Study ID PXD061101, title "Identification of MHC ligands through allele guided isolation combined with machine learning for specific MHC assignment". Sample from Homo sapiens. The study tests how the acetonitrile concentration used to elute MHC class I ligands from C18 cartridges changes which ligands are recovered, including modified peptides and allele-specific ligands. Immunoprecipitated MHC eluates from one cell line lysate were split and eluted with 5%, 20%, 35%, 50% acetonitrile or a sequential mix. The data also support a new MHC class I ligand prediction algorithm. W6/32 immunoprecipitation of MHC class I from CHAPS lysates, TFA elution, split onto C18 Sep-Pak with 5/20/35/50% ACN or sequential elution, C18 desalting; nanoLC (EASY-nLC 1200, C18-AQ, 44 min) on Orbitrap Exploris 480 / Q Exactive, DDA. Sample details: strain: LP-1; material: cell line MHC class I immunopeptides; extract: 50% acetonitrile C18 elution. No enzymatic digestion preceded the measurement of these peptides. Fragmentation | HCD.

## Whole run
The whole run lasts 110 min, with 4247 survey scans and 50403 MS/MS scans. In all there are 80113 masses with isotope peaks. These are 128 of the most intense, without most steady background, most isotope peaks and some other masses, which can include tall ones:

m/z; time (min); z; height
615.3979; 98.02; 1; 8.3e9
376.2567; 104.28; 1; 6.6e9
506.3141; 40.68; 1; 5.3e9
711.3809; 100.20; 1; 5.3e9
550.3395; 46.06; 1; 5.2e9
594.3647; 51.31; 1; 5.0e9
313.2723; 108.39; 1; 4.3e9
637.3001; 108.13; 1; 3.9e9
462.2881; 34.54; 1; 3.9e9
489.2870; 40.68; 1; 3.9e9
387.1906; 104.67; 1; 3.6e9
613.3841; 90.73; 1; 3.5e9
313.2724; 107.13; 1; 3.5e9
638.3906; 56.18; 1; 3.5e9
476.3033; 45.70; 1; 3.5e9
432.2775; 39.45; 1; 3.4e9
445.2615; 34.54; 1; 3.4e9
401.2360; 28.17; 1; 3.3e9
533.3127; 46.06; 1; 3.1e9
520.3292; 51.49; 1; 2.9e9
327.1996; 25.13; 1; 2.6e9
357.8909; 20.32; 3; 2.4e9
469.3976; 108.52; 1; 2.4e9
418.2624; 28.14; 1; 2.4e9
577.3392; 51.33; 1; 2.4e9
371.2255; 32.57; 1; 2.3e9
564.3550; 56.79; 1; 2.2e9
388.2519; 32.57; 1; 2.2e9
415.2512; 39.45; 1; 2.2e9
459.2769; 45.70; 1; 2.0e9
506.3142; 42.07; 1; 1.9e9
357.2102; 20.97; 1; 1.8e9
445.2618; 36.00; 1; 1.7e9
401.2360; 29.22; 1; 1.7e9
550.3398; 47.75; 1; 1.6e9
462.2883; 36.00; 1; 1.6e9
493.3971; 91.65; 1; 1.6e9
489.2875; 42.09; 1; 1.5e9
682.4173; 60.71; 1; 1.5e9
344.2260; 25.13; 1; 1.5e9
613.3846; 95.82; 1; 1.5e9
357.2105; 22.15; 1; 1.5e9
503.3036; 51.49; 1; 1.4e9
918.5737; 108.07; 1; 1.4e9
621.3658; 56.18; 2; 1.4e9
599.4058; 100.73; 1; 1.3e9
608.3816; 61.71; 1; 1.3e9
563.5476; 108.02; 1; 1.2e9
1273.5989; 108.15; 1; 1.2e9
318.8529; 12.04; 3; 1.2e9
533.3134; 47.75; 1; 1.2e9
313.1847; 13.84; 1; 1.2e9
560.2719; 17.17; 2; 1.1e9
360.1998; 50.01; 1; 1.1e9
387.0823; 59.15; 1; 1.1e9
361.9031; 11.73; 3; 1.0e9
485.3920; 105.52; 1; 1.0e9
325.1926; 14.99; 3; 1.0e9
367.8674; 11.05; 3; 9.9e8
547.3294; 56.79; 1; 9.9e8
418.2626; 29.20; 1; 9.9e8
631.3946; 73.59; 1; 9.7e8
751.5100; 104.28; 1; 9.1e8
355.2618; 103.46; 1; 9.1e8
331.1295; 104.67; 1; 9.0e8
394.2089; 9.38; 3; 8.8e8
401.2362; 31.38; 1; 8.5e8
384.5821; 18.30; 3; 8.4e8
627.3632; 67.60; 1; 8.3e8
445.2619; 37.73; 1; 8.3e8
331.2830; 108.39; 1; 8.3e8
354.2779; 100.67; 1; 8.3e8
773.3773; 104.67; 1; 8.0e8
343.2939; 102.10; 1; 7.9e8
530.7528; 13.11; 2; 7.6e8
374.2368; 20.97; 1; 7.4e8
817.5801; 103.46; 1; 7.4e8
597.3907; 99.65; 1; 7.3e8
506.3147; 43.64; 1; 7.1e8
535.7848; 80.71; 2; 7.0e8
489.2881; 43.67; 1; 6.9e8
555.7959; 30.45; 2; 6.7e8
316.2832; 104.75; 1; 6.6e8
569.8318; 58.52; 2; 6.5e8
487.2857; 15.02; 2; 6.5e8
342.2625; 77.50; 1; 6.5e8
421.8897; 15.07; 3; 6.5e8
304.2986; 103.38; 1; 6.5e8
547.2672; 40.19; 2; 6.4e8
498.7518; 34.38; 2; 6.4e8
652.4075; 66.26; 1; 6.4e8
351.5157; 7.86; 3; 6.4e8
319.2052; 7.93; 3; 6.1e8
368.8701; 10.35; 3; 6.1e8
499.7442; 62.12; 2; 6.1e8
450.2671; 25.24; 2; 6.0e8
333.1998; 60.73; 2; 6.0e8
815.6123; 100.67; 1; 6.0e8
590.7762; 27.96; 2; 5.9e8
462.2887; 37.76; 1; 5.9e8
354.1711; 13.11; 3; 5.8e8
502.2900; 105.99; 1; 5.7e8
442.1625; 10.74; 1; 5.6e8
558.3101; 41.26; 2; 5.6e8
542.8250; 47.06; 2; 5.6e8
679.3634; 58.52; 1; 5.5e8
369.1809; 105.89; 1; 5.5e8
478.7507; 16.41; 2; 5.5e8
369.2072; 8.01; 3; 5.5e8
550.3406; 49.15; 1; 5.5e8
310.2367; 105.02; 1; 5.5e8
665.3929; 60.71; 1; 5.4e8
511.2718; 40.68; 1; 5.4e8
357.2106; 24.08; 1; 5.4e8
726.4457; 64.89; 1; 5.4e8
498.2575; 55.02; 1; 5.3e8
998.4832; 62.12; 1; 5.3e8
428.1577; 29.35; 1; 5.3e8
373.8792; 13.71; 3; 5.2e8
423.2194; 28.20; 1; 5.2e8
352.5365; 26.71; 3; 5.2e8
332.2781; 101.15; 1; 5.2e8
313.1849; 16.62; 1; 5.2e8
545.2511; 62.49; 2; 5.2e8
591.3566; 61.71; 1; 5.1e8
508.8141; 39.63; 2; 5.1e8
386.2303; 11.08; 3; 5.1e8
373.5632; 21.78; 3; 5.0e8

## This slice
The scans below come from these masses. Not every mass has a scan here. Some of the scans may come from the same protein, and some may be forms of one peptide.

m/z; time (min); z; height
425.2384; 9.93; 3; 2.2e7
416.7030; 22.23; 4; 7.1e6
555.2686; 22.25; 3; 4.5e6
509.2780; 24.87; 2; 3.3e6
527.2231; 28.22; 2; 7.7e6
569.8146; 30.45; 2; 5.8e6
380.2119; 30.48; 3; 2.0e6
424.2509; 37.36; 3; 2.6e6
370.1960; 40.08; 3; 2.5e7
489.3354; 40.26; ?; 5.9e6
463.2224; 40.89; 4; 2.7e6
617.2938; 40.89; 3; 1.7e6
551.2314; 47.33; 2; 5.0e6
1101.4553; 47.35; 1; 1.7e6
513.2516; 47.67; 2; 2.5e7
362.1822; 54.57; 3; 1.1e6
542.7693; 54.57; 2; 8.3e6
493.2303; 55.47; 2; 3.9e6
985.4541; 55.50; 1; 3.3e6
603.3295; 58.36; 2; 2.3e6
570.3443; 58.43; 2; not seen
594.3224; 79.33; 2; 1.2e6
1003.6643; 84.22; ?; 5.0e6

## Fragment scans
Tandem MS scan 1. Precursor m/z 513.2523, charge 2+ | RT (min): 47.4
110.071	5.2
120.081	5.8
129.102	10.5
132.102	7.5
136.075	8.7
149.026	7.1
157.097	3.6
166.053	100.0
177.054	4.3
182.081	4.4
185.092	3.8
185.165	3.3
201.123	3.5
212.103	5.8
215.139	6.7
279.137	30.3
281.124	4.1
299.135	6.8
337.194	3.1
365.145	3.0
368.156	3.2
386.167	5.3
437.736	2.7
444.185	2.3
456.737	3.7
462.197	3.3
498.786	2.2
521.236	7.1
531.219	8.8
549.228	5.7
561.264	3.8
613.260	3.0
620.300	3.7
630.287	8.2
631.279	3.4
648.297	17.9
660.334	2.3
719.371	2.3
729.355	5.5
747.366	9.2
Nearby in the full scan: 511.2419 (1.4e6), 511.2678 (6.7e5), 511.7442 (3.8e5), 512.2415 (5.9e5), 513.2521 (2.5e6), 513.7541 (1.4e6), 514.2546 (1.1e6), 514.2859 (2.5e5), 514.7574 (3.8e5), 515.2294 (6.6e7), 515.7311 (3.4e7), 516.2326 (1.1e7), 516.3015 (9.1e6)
Assignment: SPNSYVVIM[+15.9949]
Match confidence: 99%
Matched peaks: 136.08 [imm Y], 157.10 [a2], 166.05 [y1], 185.09 [b2], 212.10 [int PN], 215.14 [y2-CH4SO], 279.14 [y2], 281.12 [b3-H2O], 299.14 [b3], 365.15 [int NSY], 368.16 [b4-H2O], 386.17 [b4], 462.20 [int PNSY], 521.24 [a5], 531.22 [b5-H2O], 549.23 [b5], 561.26 [int PNSYV], 620.30 [a6], 630.29 [b6-H2O], 648.30 [b6], 660.33 [int PNSYVV], 719.37 [a7], 729.36 [b7-H2O], 747.37 [b7]

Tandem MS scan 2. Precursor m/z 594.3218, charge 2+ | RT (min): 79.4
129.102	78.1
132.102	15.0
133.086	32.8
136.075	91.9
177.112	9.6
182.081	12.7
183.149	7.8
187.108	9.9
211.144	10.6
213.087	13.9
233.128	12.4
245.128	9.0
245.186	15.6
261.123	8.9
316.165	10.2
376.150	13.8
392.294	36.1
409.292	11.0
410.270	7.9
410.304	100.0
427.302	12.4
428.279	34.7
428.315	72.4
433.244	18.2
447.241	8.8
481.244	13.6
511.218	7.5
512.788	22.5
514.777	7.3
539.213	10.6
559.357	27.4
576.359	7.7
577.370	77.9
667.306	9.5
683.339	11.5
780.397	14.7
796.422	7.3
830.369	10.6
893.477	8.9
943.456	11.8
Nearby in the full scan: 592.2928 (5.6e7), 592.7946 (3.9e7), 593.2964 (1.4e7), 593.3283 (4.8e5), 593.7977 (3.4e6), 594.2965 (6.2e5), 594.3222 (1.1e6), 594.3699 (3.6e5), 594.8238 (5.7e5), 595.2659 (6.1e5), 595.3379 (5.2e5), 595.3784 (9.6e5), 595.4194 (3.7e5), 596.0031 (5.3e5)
Assignment: YPDYYKIIL
Match confidence: 99%
Matched peaks: 132.10 [y1], 136.08 [imm Y], 233.13 [a2], 245.19 [y2], 261.12 [b2], 376.15 [b3], 511.22 [a4], 512.79 [y8++], 539.21 [b4], 667.31 [int PDYYK], 830.37 [b6], 943.46 [b7]

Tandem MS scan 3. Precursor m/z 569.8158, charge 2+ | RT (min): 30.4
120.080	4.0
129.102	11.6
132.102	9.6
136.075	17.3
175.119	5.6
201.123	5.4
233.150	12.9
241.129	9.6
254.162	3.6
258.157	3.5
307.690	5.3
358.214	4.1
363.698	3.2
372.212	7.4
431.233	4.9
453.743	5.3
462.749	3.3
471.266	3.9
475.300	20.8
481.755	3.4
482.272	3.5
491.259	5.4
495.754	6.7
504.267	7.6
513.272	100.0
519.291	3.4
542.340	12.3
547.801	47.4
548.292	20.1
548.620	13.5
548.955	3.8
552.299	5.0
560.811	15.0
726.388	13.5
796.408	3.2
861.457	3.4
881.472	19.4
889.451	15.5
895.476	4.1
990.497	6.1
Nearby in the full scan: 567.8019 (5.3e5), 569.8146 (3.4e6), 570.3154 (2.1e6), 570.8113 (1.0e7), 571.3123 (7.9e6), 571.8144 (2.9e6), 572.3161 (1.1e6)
Assignment: TRSLREYTL
Match confidence: 99%
Matched peaks: 132.10 [y1], 136.08 [imm Y], 233.15 [y2], 241.13 [b2-NH3], 258.16 [b2], 307.69 [b5++], 363.70 [b6-NH3++], 372.21 [b6++], 453.74 [b7++], 495.75 [b8-NH3++], 504.27 [b8++], 519.29 [y8++], 560.81 [precursor-H2O++], 726.39 [b6-NH3], 881.47 [y7], 889.45 [b7-NH3], 990.50 [b8-NH3]

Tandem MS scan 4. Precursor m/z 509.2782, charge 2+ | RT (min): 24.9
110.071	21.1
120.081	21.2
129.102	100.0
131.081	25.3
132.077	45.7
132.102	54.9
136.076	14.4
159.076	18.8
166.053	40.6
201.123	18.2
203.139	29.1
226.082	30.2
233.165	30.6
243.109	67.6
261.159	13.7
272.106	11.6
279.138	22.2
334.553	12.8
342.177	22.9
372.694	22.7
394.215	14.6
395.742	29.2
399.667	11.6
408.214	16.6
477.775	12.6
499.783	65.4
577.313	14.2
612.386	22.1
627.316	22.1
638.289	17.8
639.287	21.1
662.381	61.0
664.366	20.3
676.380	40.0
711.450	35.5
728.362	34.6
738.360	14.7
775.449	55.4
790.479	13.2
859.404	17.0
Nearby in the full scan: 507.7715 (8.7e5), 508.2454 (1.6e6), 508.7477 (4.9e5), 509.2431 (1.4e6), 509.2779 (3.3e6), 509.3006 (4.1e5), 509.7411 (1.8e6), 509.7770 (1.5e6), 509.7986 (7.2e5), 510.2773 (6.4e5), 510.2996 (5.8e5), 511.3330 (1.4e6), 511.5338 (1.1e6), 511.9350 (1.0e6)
Assignment: NQVVRM[+15.9949]AAL
Match confidence: 99%
Matched peaks: 132.10 [y1], 203.14 [y2], 226.08 [b2-NH3], 243.11 [b2], 342.18 [b3], 372.69 [b6++], 408.21 [b7++], 577.31 [y5], 612.39 [y6-CH4SO], 676.38 [y6], 711.45 [y7-CH4SO], 775.45 [y7]

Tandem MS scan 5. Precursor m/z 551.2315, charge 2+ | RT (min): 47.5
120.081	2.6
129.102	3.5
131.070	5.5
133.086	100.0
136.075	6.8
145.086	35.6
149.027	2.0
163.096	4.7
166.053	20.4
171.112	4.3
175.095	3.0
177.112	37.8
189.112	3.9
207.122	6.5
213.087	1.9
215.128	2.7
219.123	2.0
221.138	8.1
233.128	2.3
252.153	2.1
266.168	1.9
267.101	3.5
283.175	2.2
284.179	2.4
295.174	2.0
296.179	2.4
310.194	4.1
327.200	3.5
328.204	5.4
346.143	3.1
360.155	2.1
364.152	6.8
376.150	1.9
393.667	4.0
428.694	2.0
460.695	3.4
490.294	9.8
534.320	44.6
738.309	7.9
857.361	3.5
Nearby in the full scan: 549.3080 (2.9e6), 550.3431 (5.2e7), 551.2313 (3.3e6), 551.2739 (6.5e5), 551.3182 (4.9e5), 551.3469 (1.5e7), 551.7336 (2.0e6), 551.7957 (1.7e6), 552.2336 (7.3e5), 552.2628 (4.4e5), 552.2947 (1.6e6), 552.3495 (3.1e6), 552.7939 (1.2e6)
Assignment: YPDFTNPTM[+15.9949]
Match confidence: 90%
Matched peaks: 120.08 [imm F], 136.08 [imm Y], 166.05 [y1], 233.13 [a2], 267.10 [y2], 346.14 [y3-H2O], 364.15 [y3], 376.15 [b3], 738.31 [b6]

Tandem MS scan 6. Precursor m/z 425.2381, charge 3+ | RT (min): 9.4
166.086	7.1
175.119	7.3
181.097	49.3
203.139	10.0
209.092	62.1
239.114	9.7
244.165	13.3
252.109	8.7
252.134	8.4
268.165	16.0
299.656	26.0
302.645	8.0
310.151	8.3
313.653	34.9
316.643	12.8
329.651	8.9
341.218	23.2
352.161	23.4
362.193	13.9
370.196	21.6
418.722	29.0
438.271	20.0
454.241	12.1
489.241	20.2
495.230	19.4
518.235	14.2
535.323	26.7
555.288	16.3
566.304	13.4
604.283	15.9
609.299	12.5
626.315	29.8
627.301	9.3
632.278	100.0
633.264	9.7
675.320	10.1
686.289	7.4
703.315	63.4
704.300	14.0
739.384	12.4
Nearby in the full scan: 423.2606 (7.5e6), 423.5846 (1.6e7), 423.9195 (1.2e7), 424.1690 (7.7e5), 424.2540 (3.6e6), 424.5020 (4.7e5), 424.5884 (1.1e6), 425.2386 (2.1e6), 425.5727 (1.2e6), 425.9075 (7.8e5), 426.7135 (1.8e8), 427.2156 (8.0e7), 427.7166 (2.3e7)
Assignment: RGTSSHLPPPPK
Match confidence: 99%
Matched peaks: 244.17 [y2], 268.17 [y5++], 313.65 [b6++], 341.22 [y3], 370.20 [b7++], 418.72 [b8++], 438.27 [y4], 489.24 [b5], 535.32 [y5], 739.38 [b7]

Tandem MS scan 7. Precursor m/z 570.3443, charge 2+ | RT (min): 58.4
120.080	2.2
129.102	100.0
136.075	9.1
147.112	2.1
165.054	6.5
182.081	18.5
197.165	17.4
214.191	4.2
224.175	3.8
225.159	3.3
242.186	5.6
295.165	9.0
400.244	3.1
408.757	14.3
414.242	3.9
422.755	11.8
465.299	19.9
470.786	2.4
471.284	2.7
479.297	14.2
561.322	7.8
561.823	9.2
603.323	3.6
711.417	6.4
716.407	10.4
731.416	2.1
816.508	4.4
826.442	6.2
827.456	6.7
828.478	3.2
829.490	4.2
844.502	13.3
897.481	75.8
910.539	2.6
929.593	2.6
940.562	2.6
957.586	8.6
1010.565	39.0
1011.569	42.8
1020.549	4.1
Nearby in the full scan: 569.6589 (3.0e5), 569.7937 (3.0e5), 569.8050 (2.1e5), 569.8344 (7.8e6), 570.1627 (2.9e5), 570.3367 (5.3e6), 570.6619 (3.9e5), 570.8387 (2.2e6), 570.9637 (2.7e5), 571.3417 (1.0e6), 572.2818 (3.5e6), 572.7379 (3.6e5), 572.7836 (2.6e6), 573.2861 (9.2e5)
Assignment: KTYFNILIK
Match confidence: 60%
Matched peaks: 120.08 [imm F], 129.10 [y1-H2O], 136.08 [imm Y], 147.11 [y1], 561.82 [precursor-NH3++], 910.54 [y7], 1011.57 [y8]
Apparently also in the isolation window: KIADRFLLY (2+, m/z 569.83): 182.08 [y1], 242.19 [b2], 295.17 [y2], 711.42 [y5], 731.42 [b6], 826.44 [y6], 844.50 [b7], 897.48 [y7], 957.59 [b8], 1010.57 [y8]

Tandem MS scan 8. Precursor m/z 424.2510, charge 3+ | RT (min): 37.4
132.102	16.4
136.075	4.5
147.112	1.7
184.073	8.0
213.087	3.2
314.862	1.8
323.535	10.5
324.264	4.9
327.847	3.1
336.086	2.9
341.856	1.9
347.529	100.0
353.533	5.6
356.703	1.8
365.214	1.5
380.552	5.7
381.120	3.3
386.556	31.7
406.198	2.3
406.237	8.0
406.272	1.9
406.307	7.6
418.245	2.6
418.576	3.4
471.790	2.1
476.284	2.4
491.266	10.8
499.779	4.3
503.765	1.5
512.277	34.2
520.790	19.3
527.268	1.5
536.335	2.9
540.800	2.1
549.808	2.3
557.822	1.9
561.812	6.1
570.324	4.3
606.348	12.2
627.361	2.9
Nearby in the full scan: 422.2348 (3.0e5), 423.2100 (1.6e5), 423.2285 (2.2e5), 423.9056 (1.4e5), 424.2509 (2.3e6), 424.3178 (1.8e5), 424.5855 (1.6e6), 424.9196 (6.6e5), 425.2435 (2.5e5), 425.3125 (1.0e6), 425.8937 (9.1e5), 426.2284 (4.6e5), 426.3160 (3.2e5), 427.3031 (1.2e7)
Assignment: RPRYRVPDVL
Match confidence: 90%
Matched peaks: 132.10 [y1], 136.08 [imm Y], 356.70 [b5-NH3++], 365.21 [b5++], 406.24 [b6-NH3++], 418.25 [precursor-H2O+++], 418.58 [precursor-NH3+++], 512.28 [b8-NH3++], 520.79 [b8++], 557.82 [y9++], 561.81 [b9-NH3++], 570.32 [b9++]

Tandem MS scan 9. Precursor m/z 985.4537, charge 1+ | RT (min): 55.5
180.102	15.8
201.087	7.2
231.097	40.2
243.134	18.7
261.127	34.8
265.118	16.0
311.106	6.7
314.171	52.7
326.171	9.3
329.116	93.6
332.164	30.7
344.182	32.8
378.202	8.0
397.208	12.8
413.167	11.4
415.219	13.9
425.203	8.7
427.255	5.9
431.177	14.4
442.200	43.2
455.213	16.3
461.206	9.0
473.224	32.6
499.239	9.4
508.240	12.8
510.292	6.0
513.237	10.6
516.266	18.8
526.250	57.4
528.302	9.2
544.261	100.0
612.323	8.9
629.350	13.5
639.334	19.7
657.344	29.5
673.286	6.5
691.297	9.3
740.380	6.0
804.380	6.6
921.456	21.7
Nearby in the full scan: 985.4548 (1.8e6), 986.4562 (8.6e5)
Assignment: TELEAIM[+15.9949]Y
Match confidence: 99%
Matched peaks: 201.09 [int EA], 231.10 [b2], 243.13 [int EL], 261.13 [int IM[+15.9949]], 265.12 [y2-CH4SO], 311.11 [y2-H2O], 314.17 [int LEA], 329.12 [y2], 332.16 [int AIM[+15.9949]], 344.18 [b3], 378.20 [y3-CH4SO], 427.26 [int LEAI], 442.20 [y3], 455.21 [b4-H2O], 461.21 [int EAIM[+15.9949]], 473.22 [b4], 513.24 [y4], 516.27 [a5], 526.25 [b5-H2O], 544.26 [b5], 629.35 [a6], 639.33 [b6-H2O], 657.34 [b6], 740.38 [b7-CH4SO], 804.38 [b7], 921.46 [precursor-CH4SO]

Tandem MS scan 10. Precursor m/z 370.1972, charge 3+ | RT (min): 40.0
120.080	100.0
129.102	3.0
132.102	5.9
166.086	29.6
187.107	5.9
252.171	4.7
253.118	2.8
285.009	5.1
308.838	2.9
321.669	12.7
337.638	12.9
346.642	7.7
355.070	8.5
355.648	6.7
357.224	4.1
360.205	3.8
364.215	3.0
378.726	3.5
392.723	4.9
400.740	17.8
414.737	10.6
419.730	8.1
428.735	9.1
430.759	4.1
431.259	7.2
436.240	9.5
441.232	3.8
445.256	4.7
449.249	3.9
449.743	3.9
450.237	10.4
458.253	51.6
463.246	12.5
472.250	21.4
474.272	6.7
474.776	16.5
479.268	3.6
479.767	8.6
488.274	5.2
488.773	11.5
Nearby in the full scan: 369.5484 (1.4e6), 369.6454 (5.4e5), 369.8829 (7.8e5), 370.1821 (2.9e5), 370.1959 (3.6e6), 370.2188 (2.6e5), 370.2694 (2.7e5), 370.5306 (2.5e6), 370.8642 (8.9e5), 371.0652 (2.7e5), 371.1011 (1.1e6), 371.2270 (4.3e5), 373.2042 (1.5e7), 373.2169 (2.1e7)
Assignment: not identified

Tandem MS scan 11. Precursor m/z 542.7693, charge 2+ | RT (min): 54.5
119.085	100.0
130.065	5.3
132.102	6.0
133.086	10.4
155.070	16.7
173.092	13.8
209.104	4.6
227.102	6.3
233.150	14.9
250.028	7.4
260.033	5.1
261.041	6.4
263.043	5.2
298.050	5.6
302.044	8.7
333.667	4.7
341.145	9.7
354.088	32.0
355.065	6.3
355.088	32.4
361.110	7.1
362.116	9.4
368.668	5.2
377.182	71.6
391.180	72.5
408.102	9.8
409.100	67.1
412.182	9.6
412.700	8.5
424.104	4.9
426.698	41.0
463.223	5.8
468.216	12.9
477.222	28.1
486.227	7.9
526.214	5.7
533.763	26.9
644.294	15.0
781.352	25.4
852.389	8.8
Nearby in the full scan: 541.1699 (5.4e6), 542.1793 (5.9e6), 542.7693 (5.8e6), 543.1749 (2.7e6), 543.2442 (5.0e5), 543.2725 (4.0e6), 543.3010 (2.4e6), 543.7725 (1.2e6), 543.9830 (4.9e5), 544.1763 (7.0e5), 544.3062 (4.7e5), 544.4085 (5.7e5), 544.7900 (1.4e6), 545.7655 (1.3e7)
Assignment: DRWWHATL
Match confidence: 95%
Matched peaks: 132.10 [y1], 233.15 [y2], 391.18 [b5++], 426.70 [b6++], 468.22 [b7-H2O++], 477.22 [b7++], 533.76 [precursor-H2O++], 644.29 [b4], 781.35 [b5], 852.39 [b6]

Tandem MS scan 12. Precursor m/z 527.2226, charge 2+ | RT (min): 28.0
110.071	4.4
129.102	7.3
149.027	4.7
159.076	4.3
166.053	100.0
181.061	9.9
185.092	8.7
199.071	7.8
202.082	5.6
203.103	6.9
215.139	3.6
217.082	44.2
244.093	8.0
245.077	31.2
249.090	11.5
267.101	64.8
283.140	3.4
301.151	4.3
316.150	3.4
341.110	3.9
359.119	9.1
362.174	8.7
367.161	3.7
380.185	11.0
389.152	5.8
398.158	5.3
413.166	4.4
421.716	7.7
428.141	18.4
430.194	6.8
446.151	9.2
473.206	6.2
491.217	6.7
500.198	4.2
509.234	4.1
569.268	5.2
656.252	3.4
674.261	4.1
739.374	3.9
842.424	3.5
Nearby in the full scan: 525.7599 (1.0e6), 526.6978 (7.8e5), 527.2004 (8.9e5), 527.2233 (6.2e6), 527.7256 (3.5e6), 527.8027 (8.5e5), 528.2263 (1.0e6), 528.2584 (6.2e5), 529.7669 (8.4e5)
Assignment: DENSVELTM[+15.9949]
Match confidence: 99%
Matched peaks: 166.05 [y1], 202.08 [int NS], 203.10 [y2-CH4SO], 215.14 [int LT], 217.08 [a2], 244.09 [int EN], 245.08 [b2], 249.09 [y2-H2O], 267.10 [y2], 283.14 [int NSV-H2O], 301.15 [int NSV], 316.15 [int SVE], 341.11 [b3-H2O], 359.12 [b3], 362.17 [y3-H2O], 380.19 [y3], 428.14 [b4-H2O], 430.19 [int ENSV], 446.15 [b4], 491.22 [y4-H2O], 656.25 [b6-H2O], 674.26 [b6]

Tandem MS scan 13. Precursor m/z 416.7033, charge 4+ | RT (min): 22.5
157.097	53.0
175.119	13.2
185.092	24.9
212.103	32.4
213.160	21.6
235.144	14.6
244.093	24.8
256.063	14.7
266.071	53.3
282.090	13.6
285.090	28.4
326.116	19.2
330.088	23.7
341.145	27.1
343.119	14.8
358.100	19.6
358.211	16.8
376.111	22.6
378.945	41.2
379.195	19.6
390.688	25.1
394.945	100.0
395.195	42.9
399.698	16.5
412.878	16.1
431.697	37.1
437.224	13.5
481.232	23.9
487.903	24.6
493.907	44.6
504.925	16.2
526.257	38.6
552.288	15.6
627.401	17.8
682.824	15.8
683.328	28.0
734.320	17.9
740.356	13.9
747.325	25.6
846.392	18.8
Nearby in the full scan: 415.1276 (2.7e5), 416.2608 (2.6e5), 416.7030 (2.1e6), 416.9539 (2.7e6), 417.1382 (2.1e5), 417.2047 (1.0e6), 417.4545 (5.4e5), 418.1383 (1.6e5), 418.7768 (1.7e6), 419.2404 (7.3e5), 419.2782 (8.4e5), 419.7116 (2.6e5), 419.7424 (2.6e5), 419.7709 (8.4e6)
Assignment: SPNEFKVYM[+15.9949]GHGGKP
Match confidence: 99%
Matched peaks: 157.10 [a2], 185.09 [b2], 341.15 [int PNE], 358.21 [y4], 394.95 [y14++++], 395.20 [y14++++ iso1], 399.70 [y8-CH4SO++], 412.88 [y11+++], 431.70 [y8++], 481.23 [y9++], 493.91 [y13+++], 526.26 [y14+++], 552.29 [y6], 740.36 [y13++]

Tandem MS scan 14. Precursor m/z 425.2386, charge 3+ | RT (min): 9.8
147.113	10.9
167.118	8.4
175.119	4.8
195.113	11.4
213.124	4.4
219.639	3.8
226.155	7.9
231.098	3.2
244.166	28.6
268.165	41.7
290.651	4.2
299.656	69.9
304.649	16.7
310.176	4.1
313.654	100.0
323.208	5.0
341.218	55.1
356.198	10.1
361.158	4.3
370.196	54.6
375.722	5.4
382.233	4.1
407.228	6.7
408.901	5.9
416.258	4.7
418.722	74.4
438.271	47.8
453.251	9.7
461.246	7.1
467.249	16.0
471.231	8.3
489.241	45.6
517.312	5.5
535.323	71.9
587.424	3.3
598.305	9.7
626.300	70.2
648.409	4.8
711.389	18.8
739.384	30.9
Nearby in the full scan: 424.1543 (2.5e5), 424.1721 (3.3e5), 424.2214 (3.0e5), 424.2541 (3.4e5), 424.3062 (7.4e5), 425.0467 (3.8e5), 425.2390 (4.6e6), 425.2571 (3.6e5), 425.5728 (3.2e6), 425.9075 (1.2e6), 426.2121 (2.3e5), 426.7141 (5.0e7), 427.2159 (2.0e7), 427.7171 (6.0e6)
The same precursor as scan 6 and at about the same time. Shared peaks include scan 6's b7, b7++, b8++, y2, y3, y4, y5 and y5++.
Assignment: RGTSSHLPPPPK
Match confidence: 99%
Matched peaks: 147.11 [y1], 167.12 [int PP-CO], 195.11 [int PP], 219.64 [y4++], 226.16 [y2-H2O], 244.17 [y2], 268.17 [y5++], 304.65 [b6-H2O++], 313.65 [b6++], 323.21 [y3-H2O], 341.22 [y3], 370.20 [b7++], 418.72 [b8++], 438.27 [y4], 461.25 [a5], 467.25 [b9++], 471.23 [b5-H2O], 489.24 [b5], 535.32 [y5], 598.31 [a6], 626.30 [b6], 648.41 [y6], 711.39 [a7], 739.38 [b7]

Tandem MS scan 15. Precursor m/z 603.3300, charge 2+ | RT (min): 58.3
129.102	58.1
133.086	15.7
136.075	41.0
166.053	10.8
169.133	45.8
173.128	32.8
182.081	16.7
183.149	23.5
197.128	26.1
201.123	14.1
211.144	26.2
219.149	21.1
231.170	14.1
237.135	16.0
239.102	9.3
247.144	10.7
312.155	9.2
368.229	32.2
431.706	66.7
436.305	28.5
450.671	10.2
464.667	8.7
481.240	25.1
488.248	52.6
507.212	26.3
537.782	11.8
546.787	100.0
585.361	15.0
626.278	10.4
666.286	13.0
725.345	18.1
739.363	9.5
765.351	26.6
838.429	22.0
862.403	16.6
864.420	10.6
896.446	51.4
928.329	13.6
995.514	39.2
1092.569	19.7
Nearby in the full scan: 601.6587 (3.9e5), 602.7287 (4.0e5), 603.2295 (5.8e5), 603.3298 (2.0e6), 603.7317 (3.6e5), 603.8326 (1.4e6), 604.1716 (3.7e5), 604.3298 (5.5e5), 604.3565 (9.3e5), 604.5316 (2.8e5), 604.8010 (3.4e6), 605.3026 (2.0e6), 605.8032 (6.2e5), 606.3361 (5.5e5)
Assignment: IPVDENAVHVL
Match confidence: 99%
Matched peaks: 183.15 [a2], 211.14 [b2], 231.17 [y2], 312.16 [int PVD], 368.23 [y3], 488.25 [b9++], 537.78 [b10++], 546.79 [y10++], 626.28 [int PVDENA], 739.36 [b7], 838.43 [b8], 896.45 [y8], 995.51 [y9], 1092.57 [y10]

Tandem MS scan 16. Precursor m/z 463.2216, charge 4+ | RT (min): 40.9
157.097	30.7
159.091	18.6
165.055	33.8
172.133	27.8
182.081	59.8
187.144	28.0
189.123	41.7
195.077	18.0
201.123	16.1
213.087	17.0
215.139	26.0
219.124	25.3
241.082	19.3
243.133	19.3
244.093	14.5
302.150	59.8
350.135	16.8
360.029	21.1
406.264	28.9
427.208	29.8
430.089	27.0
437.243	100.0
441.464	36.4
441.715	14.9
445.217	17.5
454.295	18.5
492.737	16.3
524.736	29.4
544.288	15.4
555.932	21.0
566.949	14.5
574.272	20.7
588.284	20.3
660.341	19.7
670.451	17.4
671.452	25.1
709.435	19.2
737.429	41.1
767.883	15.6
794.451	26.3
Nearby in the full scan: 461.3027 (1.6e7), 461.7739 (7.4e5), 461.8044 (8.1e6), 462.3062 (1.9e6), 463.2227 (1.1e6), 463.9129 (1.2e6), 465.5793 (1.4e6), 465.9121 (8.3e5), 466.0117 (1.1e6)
Relative to scan 13, this peptide measures about 186.07 Da heavier. Shifted by that mass, divided by the ion's charge: scan 13's y4 to 544.29 (y5 here), y8++ to 524.74 (y9++ here), y9++ to 574.27 (y10++ here), y13+++ to 555.93 (y14+++ here), y14+++ to 588.28 (y15+++ here).
Assignment: SPNEFKVYM[+15.9949]GHGGKPW
Match confidence: 90%
Matched peaks: 157.10 [a2], 159.09 [imm W], 302.15 [y2], 441.46 [y15++++], 441.72 [y15++++ iso1], 492.74 [y9-CH4SO++], 524.74 [y9++], 544.29 [y5], 555.93 [y14+++], 574.27 [y10++], 588.28 [y15+++]

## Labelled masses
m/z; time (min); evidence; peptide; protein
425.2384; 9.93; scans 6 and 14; RGTSSHLPPPPK; PRRC2C
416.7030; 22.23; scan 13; SPNEFKVYM[+15.9949]GHGGKP; CNDP2
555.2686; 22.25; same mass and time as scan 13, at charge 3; SPNEFKVYM[+15.9949]GHGGKP; CNDP2
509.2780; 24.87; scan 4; NQVVRM[+15.9949]AAL; ACACA
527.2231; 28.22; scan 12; DENSVELTM[+15.9949]; GANAB
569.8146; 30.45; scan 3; TRSLREYTL; NRDC
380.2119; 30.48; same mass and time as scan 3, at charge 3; TRSLREYTL; NRDC
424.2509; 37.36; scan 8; RPRYRVPDVL; GANAB
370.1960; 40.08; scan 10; unknown; -
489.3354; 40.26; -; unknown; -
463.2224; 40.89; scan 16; SPNEFKVYM[+15.9949]GHGGKPW; CNDP2
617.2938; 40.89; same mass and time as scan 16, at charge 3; SPNEFKVYM[+15.9949]GHGGKPW; CNDP2
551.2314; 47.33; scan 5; YPDFTNPTM[+15.9949]; GANAB
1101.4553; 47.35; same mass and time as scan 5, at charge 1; YPDFTNPTM[+15.9949]; GANAB
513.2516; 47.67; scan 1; SPNSYVVIM[+15.9949]; ACACA
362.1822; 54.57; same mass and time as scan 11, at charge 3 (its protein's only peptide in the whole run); DRWWHATL; JMJD8 (rests on one peptide)
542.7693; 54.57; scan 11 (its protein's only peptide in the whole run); DRWWHATL; JMJD8 (rests on one peptide)
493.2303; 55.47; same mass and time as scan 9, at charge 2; TELEAIM[+15.9949]Y; HSD17B4
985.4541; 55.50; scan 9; TELEAIM[+15.9949]Y; HSD17B4
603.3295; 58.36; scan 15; IPVDENAVHVL; RBM12
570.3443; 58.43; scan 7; KTYFNILIK (uncertain); NRDC, if the peptide is right
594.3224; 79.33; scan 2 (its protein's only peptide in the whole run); YPDYYKIIL; PBRM1 (rests on one peptide)
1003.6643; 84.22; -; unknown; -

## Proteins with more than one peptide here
- Scans 1 and 4: 2 peptides of Acetyl-CoA carboxylase 1 (ACACA, Q13085). These scans cover residues 689-697 and 1142-1150 of its 2346 residues.
- Scans 5, 8 and 12: 3 peptides of Neutral alpha-glucosidase AB (GANAB, Q14697). These scans cover residues 110-119, 134-142 and 509-517 of its 944 residues.
- Scans 13 and 16: 2 peptides of Cytosolic non-specific dipeptidase (CNDP2, Q96KP4). These scans cover residues 370-385 of its 475 residues.